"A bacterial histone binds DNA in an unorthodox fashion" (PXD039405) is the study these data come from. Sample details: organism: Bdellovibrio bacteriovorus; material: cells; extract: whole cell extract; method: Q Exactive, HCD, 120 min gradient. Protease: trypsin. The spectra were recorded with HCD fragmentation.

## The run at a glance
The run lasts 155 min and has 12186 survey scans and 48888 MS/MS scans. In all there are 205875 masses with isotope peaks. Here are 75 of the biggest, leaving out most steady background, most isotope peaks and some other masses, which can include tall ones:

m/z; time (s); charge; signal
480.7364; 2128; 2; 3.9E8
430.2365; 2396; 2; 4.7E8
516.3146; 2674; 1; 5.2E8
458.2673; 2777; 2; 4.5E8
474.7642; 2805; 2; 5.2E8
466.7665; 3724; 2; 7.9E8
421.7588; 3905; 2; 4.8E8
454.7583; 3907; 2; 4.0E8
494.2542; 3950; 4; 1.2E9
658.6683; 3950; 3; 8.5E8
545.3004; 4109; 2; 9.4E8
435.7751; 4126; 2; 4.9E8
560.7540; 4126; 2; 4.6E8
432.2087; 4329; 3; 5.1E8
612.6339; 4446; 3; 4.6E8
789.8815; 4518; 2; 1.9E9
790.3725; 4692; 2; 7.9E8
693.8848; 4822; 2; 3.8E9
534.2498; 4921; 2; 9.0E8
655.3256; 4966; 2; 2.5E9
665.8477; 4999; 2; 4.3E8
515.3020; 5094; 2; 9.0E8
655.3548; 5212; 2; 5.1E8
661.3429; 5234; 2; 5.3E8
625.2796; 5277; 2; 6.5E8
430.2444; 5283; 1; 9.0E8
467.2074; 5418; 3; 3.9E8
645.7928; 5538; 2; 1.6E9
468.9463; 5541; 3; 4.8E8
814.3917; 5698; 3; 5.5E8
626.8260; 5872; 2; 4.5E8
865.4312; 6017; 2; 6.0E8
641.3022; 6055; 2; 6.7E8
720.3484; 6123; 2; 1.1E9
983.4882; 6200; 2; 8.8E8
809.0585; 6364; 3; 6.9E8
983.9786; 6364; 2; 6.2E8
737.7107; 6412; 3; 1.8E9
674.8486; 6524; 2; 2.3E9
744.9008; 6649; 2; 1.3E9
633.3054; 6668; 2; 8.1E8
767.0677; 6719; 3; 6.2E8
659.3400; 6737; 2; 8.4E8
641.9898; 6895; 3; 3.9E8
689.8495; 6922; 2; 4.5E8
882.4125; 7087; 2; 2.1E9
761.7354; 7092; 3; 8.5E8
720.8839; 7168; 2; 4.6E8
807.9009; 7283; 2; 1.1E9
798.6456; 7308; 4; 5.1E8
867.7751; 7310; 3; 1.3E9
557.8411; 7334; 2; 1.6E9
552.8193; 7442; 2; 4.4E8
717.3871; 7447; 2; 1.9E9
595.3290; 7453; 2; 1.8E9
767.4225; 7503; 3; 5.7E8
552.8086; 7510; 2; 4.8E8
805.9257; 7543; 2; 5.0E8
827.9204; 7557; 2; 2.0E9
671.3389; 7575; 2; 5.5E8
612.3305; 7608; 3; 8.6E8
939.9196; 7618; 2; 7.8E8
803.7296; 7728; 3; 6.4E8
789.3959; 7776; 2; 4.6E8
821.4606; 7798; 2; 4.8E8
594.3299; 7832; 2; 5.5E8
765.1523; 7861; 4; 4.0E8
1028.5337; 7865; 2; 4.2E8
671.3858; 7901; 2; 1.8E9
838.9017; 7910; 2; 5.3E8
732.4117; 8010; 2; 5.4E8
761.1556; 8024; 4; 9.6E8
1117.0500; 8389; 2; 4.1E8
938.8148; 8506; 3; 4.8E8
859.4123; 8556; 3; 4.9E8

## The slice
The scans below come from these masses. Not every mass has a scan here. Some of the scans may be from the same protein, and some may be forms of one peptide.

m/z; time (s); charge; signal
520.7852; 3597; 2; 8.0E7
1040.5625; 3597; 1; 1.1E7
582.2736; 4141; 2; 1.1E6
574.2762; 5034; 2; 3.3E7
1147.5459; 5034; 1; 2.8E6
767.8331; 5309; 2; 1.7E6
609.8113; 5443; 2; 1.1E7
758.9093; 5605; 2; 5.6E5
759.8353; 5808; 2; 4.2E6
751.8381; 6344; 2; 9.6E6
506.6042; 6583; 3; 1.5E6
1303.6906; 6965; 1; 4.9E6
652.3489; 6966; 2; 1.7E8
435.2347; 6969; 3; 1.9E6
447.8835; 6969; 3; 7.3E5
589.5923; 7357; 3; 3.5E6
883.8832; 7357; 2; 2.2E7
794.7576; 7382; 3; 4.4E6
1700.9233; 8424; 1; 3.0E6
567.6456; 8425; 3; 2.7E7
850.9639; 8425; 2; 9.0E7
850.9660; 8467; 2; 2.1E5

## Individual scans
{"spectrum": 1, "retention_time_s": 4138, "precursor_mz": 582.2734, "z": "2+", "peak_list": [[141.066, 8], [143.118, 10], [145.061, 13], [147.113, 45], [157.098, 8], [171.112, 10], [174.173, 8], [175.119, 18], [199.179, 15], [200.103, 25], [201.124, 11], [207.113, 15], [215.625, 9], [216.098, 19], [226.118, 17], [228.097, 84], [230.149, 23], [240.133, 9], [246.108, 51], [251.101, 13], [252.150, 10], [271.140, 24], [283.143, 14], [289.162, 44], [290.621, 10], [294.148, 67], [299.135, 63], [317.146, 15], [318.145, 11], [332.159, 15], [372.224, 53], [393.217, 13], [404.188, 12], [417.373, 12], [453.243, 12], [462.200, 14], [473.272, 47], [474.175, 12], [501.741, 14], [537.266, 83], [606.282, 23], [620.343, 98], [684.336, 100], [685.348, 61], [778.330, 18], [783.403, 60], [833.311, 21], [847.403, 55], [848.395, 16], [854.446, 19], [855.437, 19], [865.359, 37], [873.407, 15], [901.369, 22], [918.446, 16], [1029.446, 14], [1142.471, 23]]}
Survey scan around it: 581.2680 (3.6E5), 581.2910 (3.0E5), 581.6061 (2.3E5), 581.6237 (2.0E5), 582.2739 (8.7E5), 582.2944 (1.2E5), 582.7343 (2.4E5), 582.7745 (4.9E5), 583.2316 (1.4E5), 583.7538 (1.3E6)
Putative IDs:
1) SGTAYFGSVM[Oxidation]K, 0.99
Identified fragments: 684.336 -> y6 | 620.343 -> y6-CH4SO | 228.097 -> b3-H2O | 537.266 -> y5 | 294.148 -> y2 | 299.135 -> b4-H2O | 783.403 -> y7-CH4SO | 847.403 -> y7 | 246.108 -> b3 | 473.272 -> y5-CH4SO | 147.113 -> y1 | 230.149 -> y2-CH4SO | 854.446 -> y8-CH4SO | 918.446 -> y8 | 317.146 -> b4 | 462.200 -> b5-H2O | 145.061 -> b2 | 393.217 -> y3

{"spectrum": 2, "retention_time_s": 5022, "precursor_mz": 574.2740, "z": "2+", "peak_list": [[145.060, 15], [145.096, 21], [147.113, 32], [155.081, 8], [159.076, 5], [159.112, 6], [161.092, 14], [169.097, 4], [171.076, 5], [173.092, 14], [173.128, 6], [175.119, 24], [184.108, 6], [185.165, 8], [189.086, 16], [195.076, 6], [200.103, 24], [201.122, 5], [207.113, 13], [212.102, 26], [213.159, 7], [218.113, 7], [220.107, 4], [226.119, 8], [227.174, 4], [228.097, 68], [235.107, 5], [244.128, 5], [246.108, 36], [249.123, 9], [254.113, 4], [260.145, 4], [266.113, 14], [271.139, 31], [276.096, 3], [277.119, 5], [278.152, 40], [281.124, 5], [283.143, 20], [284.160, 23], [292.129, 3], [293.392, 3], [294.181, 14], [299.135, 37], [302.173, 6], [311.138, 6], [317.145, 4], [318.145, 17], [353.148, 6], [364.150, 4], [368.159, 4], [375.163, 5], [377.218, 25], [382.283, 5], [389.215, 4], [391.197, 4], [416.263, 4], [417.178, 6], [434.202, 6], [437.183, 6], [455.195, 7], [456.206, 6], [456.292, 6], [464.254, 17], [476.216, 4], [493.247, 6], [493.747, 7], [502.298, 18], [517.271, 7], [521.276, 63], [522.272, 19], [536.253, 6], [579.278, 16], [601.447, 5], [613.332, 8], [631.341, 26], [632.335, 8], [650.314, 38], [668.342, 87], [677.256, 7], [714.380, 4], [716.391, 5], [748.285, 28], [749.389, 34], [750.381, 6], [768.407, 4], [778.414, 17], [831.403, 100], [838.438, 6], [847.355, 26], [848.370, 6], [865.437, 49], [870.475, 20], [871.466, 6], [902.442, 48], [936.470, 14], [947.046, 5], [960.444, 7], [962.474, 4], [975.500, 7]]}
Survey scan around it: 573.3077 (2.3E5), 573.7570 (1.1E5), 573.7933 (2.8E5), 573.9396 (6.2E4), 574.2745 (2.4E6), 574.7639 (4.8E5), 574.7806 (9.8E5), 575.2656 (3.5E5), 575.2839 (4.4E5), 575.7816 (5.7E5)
Relative to scan 1, the neutral mass is about 16.00 Da lighter. Shared peaks include scan 1's b2, b3, b4 and y1. Shifted by that mass: scan 1's y2 to 278.152, y3 to 377.218, y5 to 521.276, y6 to 668.342, y7 to 831.403.
Putative IDs:
1) SGTAYFGSVMK, 0.99
Identified fragments: 831.403 -> y7 | 668.342 -> y6 | 228.097 -> b3-H2O | 521.276 -> y5 | 902.442 -> y8 | 278.152 -> y2 | 299.135 -> b4-H2O | 246.108 -> b3 | 147.113 -> y1 | 377.218 -> y3 | 318.145 -> int. SVM | 464.254 -> y4 | 145.060 -> b2 | 226.119 -> int. GSV-H2O | 493.747 -> y9-H2O(2+) isotope | 218.113 -> a3 | 493.247 -> y9-H2O(2+) | 244.128 -> int. GSV | 391.197 -> int. FGSV | 368.159 -> int. YFG | 317.145 -> b4 | 292.129 -> int. FGS

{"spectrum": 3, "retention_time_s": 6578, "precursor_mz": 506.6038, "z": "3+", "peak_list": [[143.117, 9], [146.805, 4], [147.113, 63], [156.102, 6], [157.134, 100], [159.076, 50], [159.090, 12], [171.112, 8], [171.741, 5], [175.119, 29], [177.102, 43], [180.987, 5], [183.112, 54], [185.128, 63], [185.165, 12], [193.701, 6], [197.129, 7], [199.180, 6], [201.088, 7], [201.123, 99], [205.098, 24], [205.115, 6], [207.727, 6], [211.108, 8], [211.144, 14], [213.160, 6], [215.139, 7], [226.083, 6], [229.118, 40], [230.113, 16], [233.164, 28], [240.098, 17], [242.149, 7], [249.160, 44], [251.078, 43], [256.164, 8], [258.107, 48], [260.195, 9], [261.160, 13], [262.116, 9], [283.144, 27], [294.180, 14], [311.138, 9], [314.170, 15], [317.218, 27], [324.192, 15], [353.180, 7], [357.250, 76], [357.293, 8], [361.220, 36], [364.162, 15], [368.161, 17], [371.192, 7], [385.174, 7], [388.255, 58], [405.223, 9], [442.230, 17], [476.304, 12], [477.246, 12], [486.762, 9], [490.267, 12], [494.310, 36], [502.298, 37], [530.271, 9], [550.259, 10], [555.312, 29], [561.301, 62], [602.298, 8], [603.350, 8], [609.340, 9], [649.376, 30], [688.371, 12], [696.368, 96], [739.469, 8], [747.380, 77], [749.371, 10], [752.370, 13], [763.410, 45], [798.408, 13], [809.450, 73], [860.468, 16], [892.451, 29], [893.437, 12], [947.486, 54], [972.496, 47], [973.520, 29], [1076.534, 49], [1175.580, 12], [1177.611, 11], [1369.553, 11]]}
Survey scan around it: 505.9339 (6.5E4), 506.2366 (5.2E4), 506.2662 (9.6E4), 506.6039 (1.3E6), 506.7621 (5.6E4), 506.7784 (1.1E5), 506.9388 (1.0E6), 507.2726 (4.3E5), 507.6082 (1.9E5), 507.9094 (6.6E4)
Putative IDs:
1) AIEQIAENFNAGLK, 0.90
Identified fragments: 157.134 -> a2 | 185.128 -> b2 | 147.113 -> y1 | 388.255 -> y4 | 763.410 -> y7 | 502.298 -> y5 | 555.312 -> b5 | 892.451 -> y8 | 317.218 -> y3 | 442.230 -> b4 | 314.170 -> b3 | 530.271 -> y10-NH3(2+) | 260.195 -> y2 | 353.180 -> int. IEQ-H2O | 371.192 -> int. IEQ | 242.149 -> int. AGL

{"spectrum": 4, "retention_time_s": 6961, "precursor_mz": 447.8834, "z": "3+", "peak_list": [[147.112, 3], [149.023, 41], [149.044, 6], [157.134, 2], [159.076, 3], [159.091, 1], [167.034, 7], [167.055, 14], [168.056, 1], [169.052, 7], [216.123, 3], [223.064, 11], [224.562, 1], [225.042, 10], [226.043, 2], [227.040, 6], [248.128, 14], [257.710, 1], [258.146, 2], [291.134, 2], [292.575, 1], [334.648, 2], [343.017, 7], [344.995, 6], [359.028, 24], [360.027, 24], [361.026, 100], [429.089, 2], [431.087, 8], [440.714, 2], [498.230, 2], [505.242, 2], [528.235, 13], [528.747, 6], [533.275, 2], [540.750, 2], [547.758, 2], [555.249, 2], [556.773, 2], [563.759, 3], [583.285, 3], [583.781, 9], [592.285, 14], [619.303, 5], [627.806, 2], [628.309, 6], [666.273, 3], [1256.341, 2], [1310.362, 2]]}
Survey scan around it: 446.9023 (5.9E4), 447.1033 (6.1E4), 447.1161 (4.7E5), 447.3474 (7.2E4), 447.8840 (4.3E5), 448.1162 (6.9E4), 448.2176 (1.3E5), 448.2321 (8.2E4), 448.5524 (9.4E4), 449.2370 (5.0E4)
Putative IDs:
1) SAALVESLWAEK with a calcium ion in place of two protons (+37.947 Da); the site is not settled, 0.40
Identified fragments: 592.285 -> y10(2+) | 583.781 -> y10-NH3(2+) | 619.303 -> y11-NH3(2+) | 147.112 -> y1 | 159.076 -> b2 | 583.285 -> y10-H2O(2+) | 533.275 -> y4 | 627.806 -> y11(2+) | 258.146 -> y2-H2O | 547.758 -> y9-H2O(2+) | 556.773 -> y9(2+) | 159.091 -> immonium W

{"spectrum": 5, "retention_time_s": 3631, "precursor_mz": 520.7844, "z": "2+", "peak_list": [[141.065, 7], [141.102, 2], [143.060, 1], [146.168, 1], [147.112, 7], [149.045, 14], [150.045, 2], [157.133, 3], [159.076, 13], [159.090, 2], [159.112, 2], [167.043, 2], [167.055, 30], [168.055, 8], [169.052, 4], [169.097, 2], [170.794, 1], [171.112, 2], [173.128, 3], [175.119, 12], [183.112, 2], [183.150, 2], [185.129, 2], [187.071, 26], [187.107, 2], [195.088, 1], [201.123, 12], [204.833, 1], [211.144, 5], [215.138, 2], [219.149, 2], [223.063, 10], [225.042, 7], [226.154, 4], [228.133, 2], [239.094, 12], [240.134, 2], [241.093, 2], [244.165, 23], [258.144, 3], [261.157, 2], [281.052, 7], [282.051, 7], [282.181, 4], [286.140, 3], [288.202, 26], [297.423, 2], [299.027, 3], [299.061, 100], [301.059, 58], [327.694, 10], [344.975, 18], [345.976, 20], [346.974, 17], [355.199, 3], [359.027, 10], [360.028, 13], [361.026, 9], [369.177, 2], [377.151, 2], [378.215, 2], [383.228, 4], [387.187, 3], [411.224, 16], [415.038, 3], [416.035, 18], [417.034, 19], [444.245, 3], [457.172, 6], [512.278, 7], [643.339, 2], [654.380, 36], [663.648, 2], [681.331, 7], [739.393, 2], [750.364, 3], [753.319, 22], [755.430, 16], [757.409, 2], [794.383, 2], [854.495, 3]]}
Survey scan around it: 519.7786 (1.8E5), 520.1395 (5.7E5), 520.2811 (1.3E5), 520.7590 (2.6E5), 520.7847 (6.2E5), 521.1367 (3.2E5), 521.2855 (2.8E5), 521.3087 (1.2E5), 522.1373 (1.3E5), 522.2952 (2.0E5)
Putative IDs:
1) GEVTPLAEPK, 0.99
Identified fragments: 654.380 -> y6 | 187.071 -> b2 | 244.165 -> y2 | 411.224 -> int. PLAE | 755.430 -> y7 | 159.076 -> a2 | 327.694 -> y6(2+) | 147.112 -> y1 | 226.154 -> y2-H2O | 282.181 -> int. PLA | 383.228 -> int. TPLA | 355.199 -> y3-H2O | 854.495 -> y8 | 286.140 -> b3 | 387.187 -> b4 | 444.245 -> y4 | 258.144 -> a3 | 378.215 -> y7(2+) | 369.177 -> b4-H2O

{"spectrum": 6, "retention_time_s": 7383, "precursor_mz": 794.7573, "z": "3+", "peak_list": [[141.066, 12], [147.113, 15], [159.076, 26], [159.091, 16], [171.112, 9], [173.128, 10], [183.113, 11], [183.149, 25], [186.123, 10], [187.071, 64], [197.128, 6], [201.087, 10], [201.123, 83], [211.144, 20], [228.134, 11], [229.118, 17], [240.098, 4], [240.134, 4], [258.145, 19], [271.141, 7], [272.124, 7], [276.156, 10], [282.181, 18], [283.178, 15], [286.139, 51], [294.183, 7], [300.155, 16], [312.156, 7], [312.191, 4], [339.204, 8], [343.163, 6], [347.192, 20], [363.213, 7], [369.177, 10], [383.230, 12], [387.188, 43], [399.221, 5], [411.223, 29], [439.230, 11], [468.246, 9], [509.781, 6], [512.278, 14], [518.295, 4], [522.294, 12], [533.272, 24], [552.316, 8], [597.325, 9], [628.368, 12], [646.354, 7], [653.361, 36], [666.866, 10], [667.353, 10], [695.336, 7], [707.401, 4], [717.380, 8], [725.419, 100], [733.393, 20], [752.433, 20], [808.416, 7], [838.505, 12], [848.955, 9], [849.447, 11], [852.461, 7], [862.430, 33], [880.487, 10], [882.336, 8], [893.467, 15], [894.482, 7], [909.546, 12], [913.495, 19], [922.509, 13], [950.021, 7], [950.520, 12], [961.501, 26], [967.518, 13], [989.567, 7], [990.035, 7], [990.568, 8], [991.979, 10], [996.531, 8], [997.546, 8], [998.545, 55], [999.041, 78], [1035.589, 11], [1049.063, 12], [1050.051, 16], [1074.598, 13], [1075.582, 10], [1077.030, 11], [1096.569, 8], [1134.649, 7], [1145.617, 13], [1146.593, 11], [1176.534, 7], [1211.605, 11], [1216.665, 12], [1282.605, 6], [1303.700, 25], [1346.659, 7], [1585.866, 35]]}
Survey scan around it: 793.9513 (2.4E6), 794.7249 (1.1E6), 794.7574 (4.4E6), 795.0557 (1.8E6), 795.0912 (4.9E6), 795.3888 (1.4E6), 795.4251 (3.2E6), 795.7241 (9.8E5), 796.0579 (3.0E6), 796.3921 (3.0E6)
Compared with scan 5, this peptide measures about 1341.70 Da heavier. Shared peaks include that scan's b2, b3, b4 and y1. Moved by the same mass, divided by the ion's charge: that scan's y2 to 1585.866 (y14 here), y6(2+) to 998.545 (y18(2+) here), y7(2+) to 1049.063 (y19(2+) here).
Putative IDs:
1) GEVTPLAEPK[Carbamidomethyl]SAALVESLWAEK, 0.75
Identified fragments: 999.041 -> y18(2+) isotope | 187.071 -> b2 | 998.545 -> y18(2+) | 286.139 -> b3 | 387.188 -> b4 | 1585.866 -> y14 | 862.430 -> y7 | 411.223 -> int. PLAE | 961.501 -> y8 | 159.076 -> a2 | 1303.700 -> y12 | 533.272 -> y4 | 733.393 -> y6 | 347.192 -> y3 | 258.145 -> a3 | 282.181 -> int. PLA | 159.091 -> immonium W | 893.467 -> y16(2+) | 147.113 -> y1 | 1074.598 -> y9 | 1145.617 -> y10 | 1049.063 -> y19(2+) | 383.230 -> int. TPLA | 950.520 -> y17(2+) isotope | 1216.665 -> y11 | 849.447 -> y15-NH3(2+) | 369.177 -> b4-H2O | 276.156 -> y2 | 848.955 -> y15-H2O(2+) | 597.325 -> b6 | 646.354 -> y5 | 990.035 -> y18-NH3(2+) | 294.183 -> int. TPL-H2O | 950.021 -> y17(2+) | 312.191 -> int. TPL

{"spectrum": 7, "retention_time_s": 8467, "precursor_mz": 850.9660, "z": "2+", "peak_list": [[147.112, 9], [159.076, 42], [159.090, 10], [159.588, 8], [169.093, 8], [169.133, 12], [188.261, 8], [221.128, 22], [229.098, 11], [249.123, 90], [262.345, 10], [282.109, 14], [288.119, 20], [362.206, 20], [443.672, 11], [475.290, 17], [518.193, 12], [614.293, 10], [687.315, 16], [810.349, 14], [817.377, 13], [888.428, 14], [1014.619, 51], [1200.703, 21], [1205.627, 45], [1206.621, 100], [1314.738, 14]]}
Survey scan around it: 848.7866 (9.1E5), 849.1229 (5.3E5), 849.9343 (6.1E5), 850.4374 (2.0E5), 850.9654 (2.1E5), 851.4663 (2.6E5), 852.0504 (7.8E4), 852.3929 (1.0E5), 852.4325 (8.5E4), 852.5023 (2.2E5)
Putative IDs:
1) SAEVNWAEIIIALGSK, 0.90
Identified fragments: 1014.619 -> y10 | 159.076 -> b2 | 1200.703 -> y11 | 288.119 -> b3 | 475.290 -> y5 | 687.315 -> b6 | 1314.738 -> y12 | 159.090 -> immonium W | 147.112 -> y1

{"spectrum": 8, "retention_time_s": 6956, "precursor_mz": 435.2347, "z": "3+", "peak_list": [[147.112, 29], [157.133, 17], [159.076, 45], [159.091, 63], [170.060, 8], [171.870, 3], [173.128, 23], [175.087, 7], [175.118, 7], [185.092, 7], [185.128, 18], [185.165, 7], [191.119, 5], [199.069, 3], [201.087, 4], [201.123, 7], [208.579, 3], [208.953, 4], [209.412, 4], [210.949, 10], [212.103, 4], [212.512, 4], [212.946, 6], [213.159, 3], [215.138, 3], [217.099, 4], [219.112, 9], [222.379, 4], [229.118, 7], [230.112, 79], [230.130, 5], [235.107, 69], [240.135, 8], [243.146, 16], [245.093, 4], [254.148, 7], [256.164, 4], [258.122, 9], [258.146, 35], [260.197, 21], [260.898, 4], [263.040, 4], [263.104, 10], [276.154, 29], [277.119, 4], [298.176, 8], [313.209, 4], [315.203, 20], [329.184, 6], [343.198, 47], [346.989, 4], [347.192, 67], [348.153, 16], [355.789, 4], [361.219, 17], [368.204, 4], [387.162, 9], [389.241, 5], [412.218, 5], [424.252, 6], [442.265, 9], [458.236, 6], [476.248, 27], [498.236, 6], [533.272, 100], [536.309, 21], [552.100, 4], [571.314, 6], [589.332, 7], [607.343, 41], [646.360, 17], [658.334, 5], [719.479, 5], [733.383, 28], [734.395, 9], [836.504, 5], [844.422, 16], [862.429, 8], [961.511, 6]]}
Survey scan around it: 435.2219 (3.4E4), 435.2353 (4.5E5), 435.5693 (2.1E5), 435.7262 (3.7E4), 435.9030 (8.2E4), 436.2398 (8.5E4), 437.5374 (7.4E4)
Putative IDs:
1) SAALVESLWAEK, 0.99
Identified fragments: 533.272 -> y4 | 230.112 -> b3 | 347.192 -> y3 | 159.091 -> immonium W | 343.198 -> b4 | 159.076 -> b2 | 258.146 -> y2-H2O | 276.154 -> y2 | 147.112 -> y1 | 733.383 -> y6 | 173.128 -> int. SL-CO | 315.203 -> a4 | 185.128 -> int. AL | 646.360 -> y5 | 157.133 -> int. AL-CO | 844.422 -> y7-H2O | 442.265 -> b5 | 258.122 -> int. WA | 862.429 -> y7 | 229.118 -> int. VE | 201.123 -> int. SL | 185.165 -> int. LV-CO | 424.252 -> b5-H2O | 329.184 -> y3-H2O | 571.314 -> b6 | 458.236 -> int. SLWA | 961.511 -> y8 | 658.334 -> b7 | 230.130 -> int. WA-CO | 256.164 -> int. AAL | 212.103 -> b3-H2O | 201.087 -> int. AE | 213.159 -> int. LV

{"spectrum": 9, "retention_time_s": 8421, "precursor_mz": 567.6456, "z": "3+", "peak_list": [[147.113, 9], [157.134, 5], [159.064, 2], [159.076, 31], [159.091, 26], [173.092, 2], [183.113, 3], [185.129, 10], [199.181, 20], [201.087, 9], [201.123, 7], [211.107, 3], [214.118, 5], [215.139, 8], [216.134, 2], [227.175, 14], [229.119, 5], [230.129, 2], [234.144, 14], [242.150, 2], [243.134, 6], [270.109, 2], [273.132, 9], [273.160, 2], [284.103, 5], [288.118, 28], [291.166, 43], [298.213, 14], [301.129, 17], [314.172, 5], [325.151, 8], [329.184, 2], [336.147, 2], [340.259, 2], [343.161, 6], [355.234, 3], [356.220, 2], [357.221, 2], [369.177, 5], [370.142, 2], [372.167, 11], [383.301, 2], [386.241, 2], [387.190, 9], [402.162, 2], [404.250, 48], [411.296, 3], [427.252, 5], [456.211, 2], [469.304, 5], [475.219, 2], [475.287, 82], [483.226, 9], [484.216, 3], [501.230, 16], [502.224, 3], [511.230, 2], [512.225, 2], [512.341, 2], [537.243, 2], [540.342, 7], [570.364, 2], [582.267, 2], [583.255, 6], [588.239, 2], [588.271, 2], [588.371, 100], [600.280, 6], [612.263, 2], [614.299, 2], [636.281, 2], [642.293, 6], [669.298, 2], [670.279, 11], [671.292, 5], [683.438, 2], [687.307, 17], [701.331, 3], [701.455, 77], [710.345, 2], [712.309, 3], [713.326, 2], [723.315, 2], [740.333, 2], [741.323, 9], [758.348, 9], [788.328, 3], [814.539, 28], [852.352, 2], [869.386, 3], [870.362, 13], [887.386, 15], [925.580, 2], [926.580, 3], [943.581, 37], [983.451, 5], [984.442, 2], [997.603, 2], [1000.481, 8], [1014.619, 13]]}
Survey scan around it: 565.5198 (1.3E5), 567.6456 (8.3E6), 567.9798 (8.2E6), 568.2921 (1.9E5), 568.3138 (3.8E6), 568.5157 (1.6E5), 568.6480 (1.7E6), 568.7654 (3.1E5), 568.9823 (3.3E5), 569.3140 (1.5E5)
Same neutral mass as scan 7, in a different charge state. Shared peaks include scan 7's b2, b3, b6, y1, y5 and y10.
Putative IDs:
1) SAEVNWAEIIIALGSK, 0.99
Identified fragments: 588.371 -> y6 | 475.287 -> y5 | 701.455 -> y7 | 404.250 -> y4 | 291.166 -> y3 | 943.581 -> y9 | 159.076 -> b2 | 814.539 -> y8 | 288.118 -> b3 | 159.091 -> immonium W | 199.181 -> int. II-CO | 301.129 -> int. NW | 687.307 -> b6 | 501.230 -> b5 | 887.386 -> b8 | 298.213 -> int. IIA | 227.175 -> int. II | 234.144 -> y2 | 870.362 -> b8-NH3 | 1014.619 -> y10 | 372.167 -> int. NWA | 670.279 -> b6-NH3 | 185.129 -> int. IA | 387.190 -> b4 | 201.087 -> int. AE | 758.348 -> b7 | 147.113 -> y1 | 273.132 -> int. NW-CO | 741.323 -> b7-NH3 | 1000.481 -> b9 | 215.139 -> int. EI-CO | 325.151 -> int. EVN-H2O | 201.123 -> int. EV-CO | 343.161 -> int. EVN | 243.134 -> int. EI | 229.119 -> int. EV | 469.304 -> int. EIII | 214.118 -> int. VN | 314.172 -> int. AEI | 983.451 -> b9-NH3 | 427.252 -> int. AEII | 369.177 -> b4-H2O | 157.134 -> int. IA-CO | 355.234 -> int. IALG | 869.386 -> b8-H2O | 411.296 -> int. IIIA | 211.107 -> int. EV-H2O | 570.364 -> y6-H2O | 216.134 -> y2-H2O | 740.333 -> b7-H2O | 683.438 -> y7-H2O | 669.298 -> b6-H2O | 173.092 -> int. AE-CO | 340.259 -> int. III | 270.109 -> b3-H2O | 386.241 -> y4-H2O | 329.184 -> int. ALGS | 356.220 -> int. EII | 242.150 -> int. ALG

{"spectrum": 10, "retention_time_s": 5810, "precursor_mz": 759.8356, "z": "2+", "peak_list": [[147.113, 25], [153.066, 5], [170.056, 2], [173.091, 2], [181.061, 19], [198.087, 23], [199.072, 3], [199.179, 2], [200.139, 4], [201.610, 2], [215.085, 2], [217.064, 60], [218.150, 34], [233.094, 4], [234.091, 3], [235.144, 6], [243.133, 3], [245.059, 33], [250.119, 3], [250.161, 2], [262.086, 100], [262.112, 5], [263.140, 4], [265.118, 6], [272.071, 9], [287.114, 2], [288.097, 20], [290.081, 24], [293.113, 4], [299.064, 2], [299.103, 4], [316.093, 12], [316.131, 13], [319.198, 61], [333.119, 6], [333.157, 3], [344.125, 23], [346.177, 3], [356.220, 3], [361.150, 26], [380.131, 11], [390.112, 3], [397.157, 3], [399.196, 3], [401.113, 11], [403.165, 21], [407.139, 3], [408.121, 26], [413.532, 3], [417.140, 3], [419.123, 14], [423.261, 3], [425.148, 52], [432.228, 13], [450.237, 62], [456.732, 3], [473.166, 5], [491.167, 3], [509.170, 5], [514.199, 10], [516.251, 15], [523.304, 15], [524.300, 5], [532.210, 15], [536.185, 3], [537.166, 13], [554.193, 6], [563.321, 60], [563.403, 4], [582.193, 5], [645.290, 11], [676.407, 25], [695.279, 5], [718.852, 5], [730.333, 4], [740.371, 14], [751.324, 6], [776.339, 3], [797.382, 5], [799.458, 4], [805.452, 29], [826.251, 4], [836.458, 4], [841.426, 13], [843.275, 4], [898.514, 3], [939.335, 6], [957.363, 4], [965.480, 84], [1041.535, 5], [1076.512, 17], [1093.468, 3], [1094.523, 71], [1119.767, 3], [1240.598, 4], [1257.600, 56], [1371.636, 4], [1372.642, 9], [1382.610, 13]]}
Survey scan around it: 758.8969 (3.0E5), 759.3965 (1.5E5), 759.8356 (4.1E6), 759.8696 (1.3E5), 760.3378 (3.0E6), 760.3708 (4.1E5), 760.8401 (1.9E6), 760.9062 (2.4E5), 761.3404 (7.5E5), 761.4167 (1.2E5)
Putative IDs:
1) M[Oxidation]NYEC[Carbamidomethyl]EILMTAK, 0.99
Identified fragments: 262.086 -> b2 | 965.480 -> y8 | 1094.523 -> y9 | 450.237 -> y4 | 319.198 -> y3 | 563.321 -> y5 | 1257.600 -> y10 | 425.148 -> b3 | 218.150 -> y2 | 245.059 -> b2-NH3 | 805.452 -> y7 | 408.121 -> b3-NH3 | 361.150 -> b3-CH4SO | 676.407 -> y6 | 147.113 -> y1 | 290.081 -> int. EC[Carbamidomethyl] | 198.087 -> b2-CH4SO | 403.165 -> int. C[Carbamidomethyl]EI | 1076.512 -> y9-H2O | 532.210 -> int. EC[Carbamidomethyl]EI | 516.251 -> int. C[Carbamidomethyl]EIL | 419.123 -> int. EC[Carbamidomethyl]E | 432.228 -> y4-H2O | 537.166 -> b4-NH3 | 401.113 -> int. EC[Carbamidomethyl]E-H2O | 272.071 -> int. EC[Carbamidomethyl]-H2O | 554.193 -> b4 | 751.324 -> parent-NH3(2+) | 265.118 -> int. YE-CO | 939.335 -> b7-NH3 | 1371.636 -> y11 | 233.094 -> int. MT | 200.139 -> y2-H2O | 293.113 -> int. YE | 843.275 -> b6 | 397.157 -> a3 | 356.220 -> int. EIL | 407.139 -> b3-H2O | 536.185 -> b4-H2O | 346.177 -> int. LMT | 243.133 -> int. EI | 234.091 -> a2 | 215.085 -> int. MT-H2O | 173.091 -> int. TA

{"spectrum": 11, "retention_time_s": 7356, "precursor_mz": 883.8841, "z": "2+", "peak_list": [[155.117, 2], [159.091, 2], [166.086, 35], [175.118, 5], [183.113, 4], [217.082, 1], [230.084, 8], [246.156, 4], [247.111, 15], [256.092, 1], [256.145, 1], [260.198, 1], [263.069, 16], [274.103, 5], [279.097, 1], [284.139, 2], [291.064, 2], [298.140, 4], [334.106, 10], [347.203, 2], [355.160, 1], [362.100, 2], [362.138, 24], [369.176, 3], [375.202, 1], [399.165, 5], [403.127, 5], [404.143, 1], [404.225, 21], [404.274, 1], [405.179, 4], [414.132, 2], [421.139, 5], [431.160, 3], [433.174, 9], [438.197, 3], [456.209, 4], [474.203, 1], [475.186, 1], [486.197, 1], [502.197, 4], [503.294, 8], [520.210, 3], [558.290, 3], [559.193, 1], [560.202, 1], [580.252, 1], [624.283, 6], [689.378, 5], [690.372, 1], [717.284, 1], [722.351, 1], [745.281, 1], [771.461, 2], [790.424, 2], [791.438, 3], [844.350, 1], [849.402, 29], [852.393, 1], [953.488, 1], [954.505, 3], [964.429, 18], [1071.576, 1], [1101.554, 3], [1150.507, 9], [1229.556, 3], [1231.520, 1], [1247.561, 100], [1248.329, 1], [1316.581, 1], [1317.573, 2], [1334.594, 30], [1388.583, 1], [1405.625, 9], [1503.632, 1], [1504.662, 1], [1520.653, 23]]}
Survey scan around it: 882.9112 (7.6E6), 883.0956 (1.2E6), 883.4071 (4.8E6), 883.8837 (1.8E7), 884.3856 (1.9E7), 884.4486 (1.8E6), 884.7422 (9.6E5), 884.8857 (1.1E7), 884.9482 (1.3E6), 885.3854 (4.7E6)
Putative IDs:
1) VM[Oxidation]DASPWDC[Carbamidomethyl]WVGTAR, 0.99
Identified fragments: 1247.561 -> y10 | 1334.594 -> y11 | 849.402 -> y7 | 362.138 -> b3 | 1520.653 -> y13 | 404.225 -> y4 | 964.429 -> y8 | 263.069 -> int. M[Oxidation]D | 247.111 -> b2 | 334.106 -> int. M[Oxidation]DA | 433.174 -> b4 | 1405.625 -> y12 | 1150.507 -> y9 | 503.294 -> y5 | 624.283 -> y10(2+) | 421.139 -> int. M[Oxidation]DAS | 399.165 -> int. PWD | 175.118 -> y1 | 689.378 -> y6 | 274.103 -> int. DAS | 456.209 -> b5-CH4SO | 183.113 -> b2-CH4SO | 298.140 -> b3-CH4SO | 405.179 -> a4 | 502.197 -> b5-H2O | 246.156 -> y2 | 1229.556 -> y10-H2O | 520.210 -> b5 | 369.176 -> b4-CH4SO | 347.203 -> y3 | 159.091 -> immonium W | 284.139 -> int. PW | 1317.573 -> y11-NH3 | 486.197 -> int. SPWD | 474.203 -> y8-NH3(2+) | 256.145 -> int. PW-CO | 559.193 -> int. PWDC[Carbamidomethyl] | 256.092 -> int. DAS-H2O | 1316.581 -> y11-H2O

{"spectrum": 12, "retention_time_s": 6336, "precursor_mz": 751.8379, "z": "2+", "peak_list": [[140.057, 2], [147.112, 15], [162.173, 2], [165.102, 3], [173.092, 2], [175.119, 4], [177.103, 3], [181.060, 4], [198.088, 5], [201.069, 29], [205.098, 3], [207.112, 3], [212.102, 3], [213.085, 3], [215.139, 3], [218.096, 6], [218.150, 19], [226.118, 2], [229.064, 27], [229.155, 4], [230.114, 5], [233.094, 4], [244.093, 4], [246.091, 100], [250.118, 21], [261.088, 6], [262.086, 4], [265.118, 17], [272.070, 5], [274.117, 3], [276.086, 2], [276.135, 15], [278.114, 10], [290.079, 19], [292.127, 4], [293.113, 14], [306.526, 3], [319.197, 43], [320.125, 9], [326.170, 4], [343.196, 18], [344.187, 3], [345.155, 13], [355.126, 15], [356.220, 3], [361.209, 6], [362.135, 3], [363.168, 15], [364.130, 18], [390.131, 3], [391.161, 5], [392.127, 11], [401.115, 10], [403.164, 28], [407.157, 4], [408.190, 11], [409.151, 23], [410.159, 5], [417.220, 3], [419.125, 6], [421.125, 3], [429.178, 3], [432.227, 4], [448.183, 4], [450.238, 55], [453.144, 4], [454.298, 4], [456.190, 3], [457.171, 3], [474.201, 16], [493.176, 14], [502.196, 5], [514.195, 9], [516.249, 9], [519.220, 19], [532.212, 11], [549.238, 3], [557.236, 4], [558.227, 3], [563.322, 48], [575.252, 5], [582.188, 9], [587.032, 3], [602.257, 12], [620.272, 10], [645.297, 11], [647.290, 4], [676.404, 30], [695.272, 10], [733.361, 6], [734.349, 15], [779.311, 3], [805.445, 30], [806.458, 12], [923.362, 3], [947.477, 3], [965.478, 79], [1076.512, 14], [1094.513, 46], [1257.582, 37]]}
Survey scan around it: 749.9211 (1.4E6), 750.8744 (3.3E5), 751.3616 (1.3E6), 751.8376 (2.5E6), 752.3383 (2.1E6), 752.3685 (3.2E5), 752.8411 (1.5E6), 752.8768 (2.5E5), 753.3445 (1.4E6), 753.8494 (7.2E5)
Compared with scan 10, this peptide measures about 16.00 Da lighter. Recurring here: that scan's y3, y4, y5, y6, y7, y8, y9 and y10. Moved by the same mass: that scan's b2 to 246.091, b3 to 409.151.
Putative IDs:
1) MNYEC[Carbamidomethyl]EILMTAK, 0.99
Identified fragments: 246.091 -> b2 | 965.478 -> y8 | 450.238 -> y4 | 563.322 -> y5 | 1094.513 -> y9 | 319.197 -> y3 | 1257.582 -> y10 | 676.404 -> y6 | 805.445 -> y7 | 403.164 -> int. C[Carbamidomethyl]EI | 229.064 -> b2-NH3 | 409.151 -> b3 | 250.118 -> int. NY-CO | 290.079 -> int. EC[Carbamidomethyl] | 218.150 -> y2 | 265.118 -> int. YE-CO | 147.112 -> y1 | 1076.512 -> y9-H2O | 293.113 -> int. YE | 392.127 -> b3-NH3 | 278.114 -> int. NY | 401.115 -> int. EC[Carbamidomethyl]E-H2O | 582.188 -> int. YEC[Carbamidomethyl]E | 516.249 -> int. C[Carbamidomethyl]EIL | 419.125 -> int. EC[Carbamidomethyl]E | 218.096 -> a2 | 272.070 -> int. EC[Carbamidomethyl]-H2O | 233.094 -> int. MT | 262.086 -> int. EC[Carbamidomethyl]-CO | 432.227 -> y4-H2O | 453.144 -> int. YEC[Carbamidomethyl] | 407.157 -> int. NYE | 947.477 -> y8-H2O | 356.220 -> int. EIL | 173.092 -> int. TA

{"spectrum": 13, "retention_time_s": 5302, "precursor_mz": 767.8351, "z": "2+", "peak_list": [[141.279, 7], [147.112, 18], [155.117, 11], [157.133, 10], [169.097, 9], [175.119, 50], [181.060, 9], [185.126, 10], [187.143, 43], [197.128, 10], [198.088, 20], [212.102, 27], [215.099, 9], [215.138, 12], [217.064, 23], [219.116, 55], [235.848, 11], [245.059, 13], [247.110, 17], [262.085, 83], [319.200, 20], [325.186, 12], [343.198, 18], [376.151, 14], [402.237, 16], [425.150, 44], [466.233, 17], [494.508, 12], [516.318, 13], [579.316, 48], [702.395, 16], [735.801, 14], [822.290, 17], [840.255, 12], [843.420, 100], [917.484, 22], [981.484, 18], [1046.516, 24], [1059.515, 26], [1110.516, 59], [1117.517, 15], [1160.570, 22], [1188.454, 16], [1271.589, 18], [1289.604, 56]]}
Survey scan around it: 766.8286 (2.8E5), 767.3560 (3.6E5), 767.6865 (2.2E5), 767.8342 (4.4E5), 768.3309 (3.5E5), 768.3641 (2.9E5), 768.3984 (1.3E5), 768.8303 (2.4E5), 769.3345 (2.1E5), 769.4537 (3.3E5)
Compared with scan 10, this peptide measures about 16.00 Da heavier. Recurring here: that scan's b2, b3, y1 and y3. Shifted by that mass: scan 10's y4 to 466.233, y5 to 579.316, y8 to 981.484, y9 to 1110.516.
Putative IDs:
1) M[Oxidation]NYEC[Carbamidomethyl]EILM[Oxidation]TAK, 0.99
Identified fragments: 262.085 -> b2 | 1110.516 -> y9 | 579.316 -> y5 | 425.150 -> b3 | 1046.516 -> y9-CH4SO | 198.088 -> b2-CH4SO | 319.200 -> y3 | 981.484 -> y8 | 147.112 -> y1 | 466.233 -> y4 | 402.237 -> y4-CH4SO | 245.059 -> b2-NH3
Another precursor seems to contribute: M[Oxidation]VETNDQWIVER (2+), giving 175.119 -> y1 | 247.110 -> b2 | 376.151 -> b3 | 702.395 -> y5 | 1059.515 -> y8 | 1160.570 -> y9 | 1289.604 -> y10

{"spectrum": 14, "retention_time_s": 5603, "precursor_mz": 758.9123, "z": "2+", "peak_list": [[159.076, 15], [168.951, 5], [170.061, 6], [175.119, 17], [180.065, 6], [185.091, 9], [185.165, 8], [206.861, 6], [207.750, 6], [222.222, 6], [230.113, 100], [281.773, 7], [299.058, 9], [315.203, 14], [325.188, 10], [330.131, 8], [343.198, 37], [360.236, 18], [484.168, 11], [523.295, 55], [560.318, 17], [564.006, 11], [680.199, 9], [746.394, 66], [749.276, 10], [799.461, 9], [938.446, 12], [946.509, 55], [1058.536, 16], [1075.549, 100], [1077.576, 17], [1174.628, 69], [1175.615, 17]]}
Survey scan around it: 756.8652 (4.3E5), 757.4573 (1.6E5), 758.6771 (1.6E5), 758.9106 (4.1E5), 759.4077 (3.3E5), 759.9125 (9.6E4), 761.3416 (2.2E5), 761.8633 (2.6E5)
Against scan 8, the neutral mass is about 213.13 Da heavier. Shared peaks include scan 8's b2, b3 and b4. Moved by the same mass: that scan's y1 to 360.236 (y2 here), y3 to 560.318 (y4 here), y4 to 746.394 (y5 here), y6 to 946.509 (y7 here), y7 to 1075.549 (y8 here).
Putative IDs:
1) SAALVESLWAEK[Carbamidomethyl]R, 0.75
Identified fragments: 1075.549 -> y8 | 230.113 -> b3 | 1174.628 -> y9 | 746.394 -> y5 | 946.509 -> y7 | 343.198 -> b4 | 360.236 -> y2 | 175.119 -> y1 | 560.318 -> y4 | 1058.536 -> y8-NH3 | 159.076 -> b2 | 315.203 -> a4 | 325.188 -> b4-H2O

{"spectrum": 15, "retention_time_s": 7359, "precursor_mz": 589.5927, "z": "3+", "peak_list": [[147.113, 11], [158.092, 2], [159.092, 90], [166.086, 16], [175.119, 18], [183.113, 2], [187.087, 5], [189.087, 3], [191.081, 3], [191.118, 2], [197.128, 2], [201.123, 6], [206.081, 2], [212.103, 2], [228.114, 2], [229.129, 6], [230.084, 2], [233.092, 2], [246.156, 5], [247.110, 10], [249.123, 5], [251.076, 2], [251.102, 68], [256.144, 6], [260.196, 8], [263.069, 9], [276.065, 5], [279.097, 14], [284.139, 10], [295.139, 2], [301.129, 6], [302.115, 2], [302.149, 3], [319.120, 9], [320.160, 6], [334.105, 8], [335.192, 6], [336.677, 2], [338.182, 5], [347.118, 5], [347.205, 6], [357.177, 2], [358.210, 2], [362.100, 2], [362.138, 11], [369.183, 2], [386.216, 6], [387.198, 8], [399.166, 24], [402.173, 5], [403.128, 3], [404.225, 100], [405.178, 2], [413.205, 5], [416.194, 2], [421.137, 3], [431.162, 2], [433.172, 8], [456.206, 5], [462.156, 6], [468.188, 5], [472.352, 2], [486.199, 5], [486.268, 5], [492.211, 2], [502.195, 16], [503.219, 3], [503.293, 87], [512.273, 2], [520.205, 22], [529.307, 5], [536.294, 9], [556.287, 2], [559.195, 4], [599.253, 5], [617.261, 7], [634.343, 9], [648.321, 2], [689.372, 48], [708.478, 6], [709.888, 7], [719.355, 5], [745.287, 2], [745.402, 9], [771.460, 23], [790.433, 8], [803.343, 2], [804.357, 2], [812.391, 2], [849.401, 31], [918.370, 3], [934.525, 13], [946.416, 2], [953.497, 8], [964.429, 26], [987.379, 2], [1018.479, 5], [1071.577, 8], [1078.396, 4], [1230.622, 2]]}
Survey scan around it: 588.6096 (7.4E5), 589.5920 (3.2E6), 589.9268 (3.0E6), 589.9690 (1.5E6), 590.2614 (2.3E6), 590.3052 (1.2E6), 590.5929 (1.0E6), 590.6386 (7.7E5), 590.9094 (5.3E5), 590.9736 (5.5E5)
The same neutral mass as scan 11, at another charge and at about the same time. Recurring here: scan 11's y1, y2, y3, y4, y5, y6, y7 and y8.
Putative IDs:
1) VM[Oxidation]DASPWDC[Carbamidomethyl]WVGTAR, 0.99
Identified fragments: 404.225 -> y4 | 159.092 -> immonium W | 503.293 -> y5 | 689.372 -> y6 | 849.401 -> y7 | 964.429 -> y8 | 399.166 -> int. PWD | 520.205 -> b5 | 175.119 -> y1 | 502.195 -> b5-H2O | 362.138 -> b3 | 284.139 -> int. PW | 247.110 -> b2 | 263.069 -> int. M[Oxidation]D | 319.120 -> int. C[Carbamidomethyl]W-CO | 334.105 -> int. M[Oxidation]DA | 387.198 -> y4-NH3 | 433.172 -> b4 | 617.261 -> b6 | 256.144 -> int. PW-CO | 229.129 -> y2-NH3 | 347.205 -> y3 | 386.216 -> y4-H2O | 486.199 -> int. SPWD | 276.065 -> int. DC[Carbamidomethyl] | 456.206 -> b5-CH4SO | 599.253 -> b6-H2O | 347.118 -> int. C[Carbamidomethyl]W | 486.268 -> y5-NH3 | 246.156 -> y2 | 1078.396 -> b9 | 559.195 -> int. PWDC[Carbamidomethyl] | 421.137 -> int. M[Oxidation]DAS | 918.370 -> b8 | 405.178 -> a4 | 492.211 -> a5 | 158.092 -> y1-NH3 | 803.343 -> b7 | 336.677 -> y6-NH3(2+) | 302.115 -> int. WD | 183.113 -> b2-CH4SO | 946.416 -> y8-H2O
Another precursor seems to contribute: DYAFTVHYPSDLVLK (3+), giving 147.113 -> y1 | 260.196 -> y2 | 279.097 -> b2 | 472.352 -> y4 | 771.460 -> y7 | 934.525 -> y8 | 1071.577 -> y9

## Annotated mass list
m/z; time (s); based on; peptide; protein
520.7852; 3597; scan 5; GEVTPLAEPK; N-acetyltransferase domain-containing protein (Q6MKD4)
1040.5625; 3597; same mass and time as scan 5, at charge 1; GEVTPLAEPK; N-acetyltransferase domain-containing protein (Q6MKD4)
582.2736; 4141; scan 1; SGTAYFGSVM[Oxidation]K; N-acetyltransferase domain-containing protein (Q6MKD4)
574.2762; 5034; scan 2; SGTAYFGSVMK; N-acetyltransferase domain-containing protein (Q6MKD4)
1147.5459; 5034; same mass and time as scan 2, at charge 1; SGTAYFGSVMK; N-acetyltransferase domain-containing protein (Q6MKD4)
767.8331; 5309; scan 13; M[Oxidation]NYEC[Carbamidomethyl]EILM[Oxidation]TAK; N-acetyltransferase domain-containing protein (Q6MKD4)
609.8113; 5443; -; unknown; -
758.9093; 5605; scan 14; SAALVESLWAEK[Carbamidomethyl]R (uncertain); N-acetyltransferase domain-containing protein (Q6MKD4), if the peptide is right
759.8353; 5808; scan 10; M[Oxidation]NYEC[Carbamidomethyl]EILMTAK; N-acetyltransferase domain-containing protein (Q6MKD4)
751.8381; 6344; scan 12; MNYEC[Carbamidomethyl]EILMTAK; N-acetyltransferase domain-containing protein (Q6MKD4)
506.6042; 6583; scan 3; AIEQIAENFNAGLK; uvrB
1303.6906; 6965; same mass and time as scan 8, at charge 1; SAALVESLWAEK; N-acetyltransferase domain-containing protein (Q6MKD4)
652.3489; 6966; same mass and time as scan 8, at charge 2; SAALVESLWAEK; N-acetyltransferase domain-containing protein (Q6MKD4)
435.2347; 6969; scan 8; SAALVESLWAEK; N-acetyltransferase domain-containing protein (Q6MKD4)
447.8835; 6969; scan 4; SAALVESLWAEK, carrying a calcium ion in place of two protons (+37.947 Da) at an undetermined site (only a guess); N-acetyltransferase domain-containing protein (Q6MKD4), if the peptide is right
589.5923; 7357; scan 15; VM[Oxidation]DASPWDC[Carbamidomethyl]WVGTAR; N-acetyltransferase domain-containing protein (Q6MKD4)
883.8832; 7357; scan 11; VM[Oxidation]DASPWDC[Carbamidomethyl]WVGTAR; N-acetyltransferase domain-containing protein (Q6MKD4)
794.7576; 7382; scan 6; GEVTPLAEPK[Carbamidomethyl]SAALVESLWAEK (uncertain); N-acetyltransferase domain-containing protein (Q6MKD4), if the peptide is right
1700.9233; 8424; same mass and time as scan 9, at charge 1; SAEVNWAEIIIALGSK; N-acetyltransferase domain-containing protein (Q6MKD4)
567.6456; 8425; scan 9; SAEVNWAEIIIALGSK; N-acetyltransferase domain-containing protein (Q6MKD4)
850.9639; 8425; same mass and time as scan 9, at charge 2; SAEVNWAEIIIALGSK; N-acetyltransferase domain-containing protein (Q6MKD4)
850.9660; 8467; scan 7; SAEVNWAEIIIALGSK; N-acetyltransferase domain-containing protein (Q6MKD4)

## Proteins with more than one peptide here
- Scans 1, 2, 5, 7, 8, 9, 10, 11, 12, 13 and 15: 6 peptides of N-acetyltransferase domain-containing protein (Bd2465, Q6MKD4). These scans cover residues 121-151 and 163-207 of its 225 residues. Scans 4, 6 and 14 may belong here too.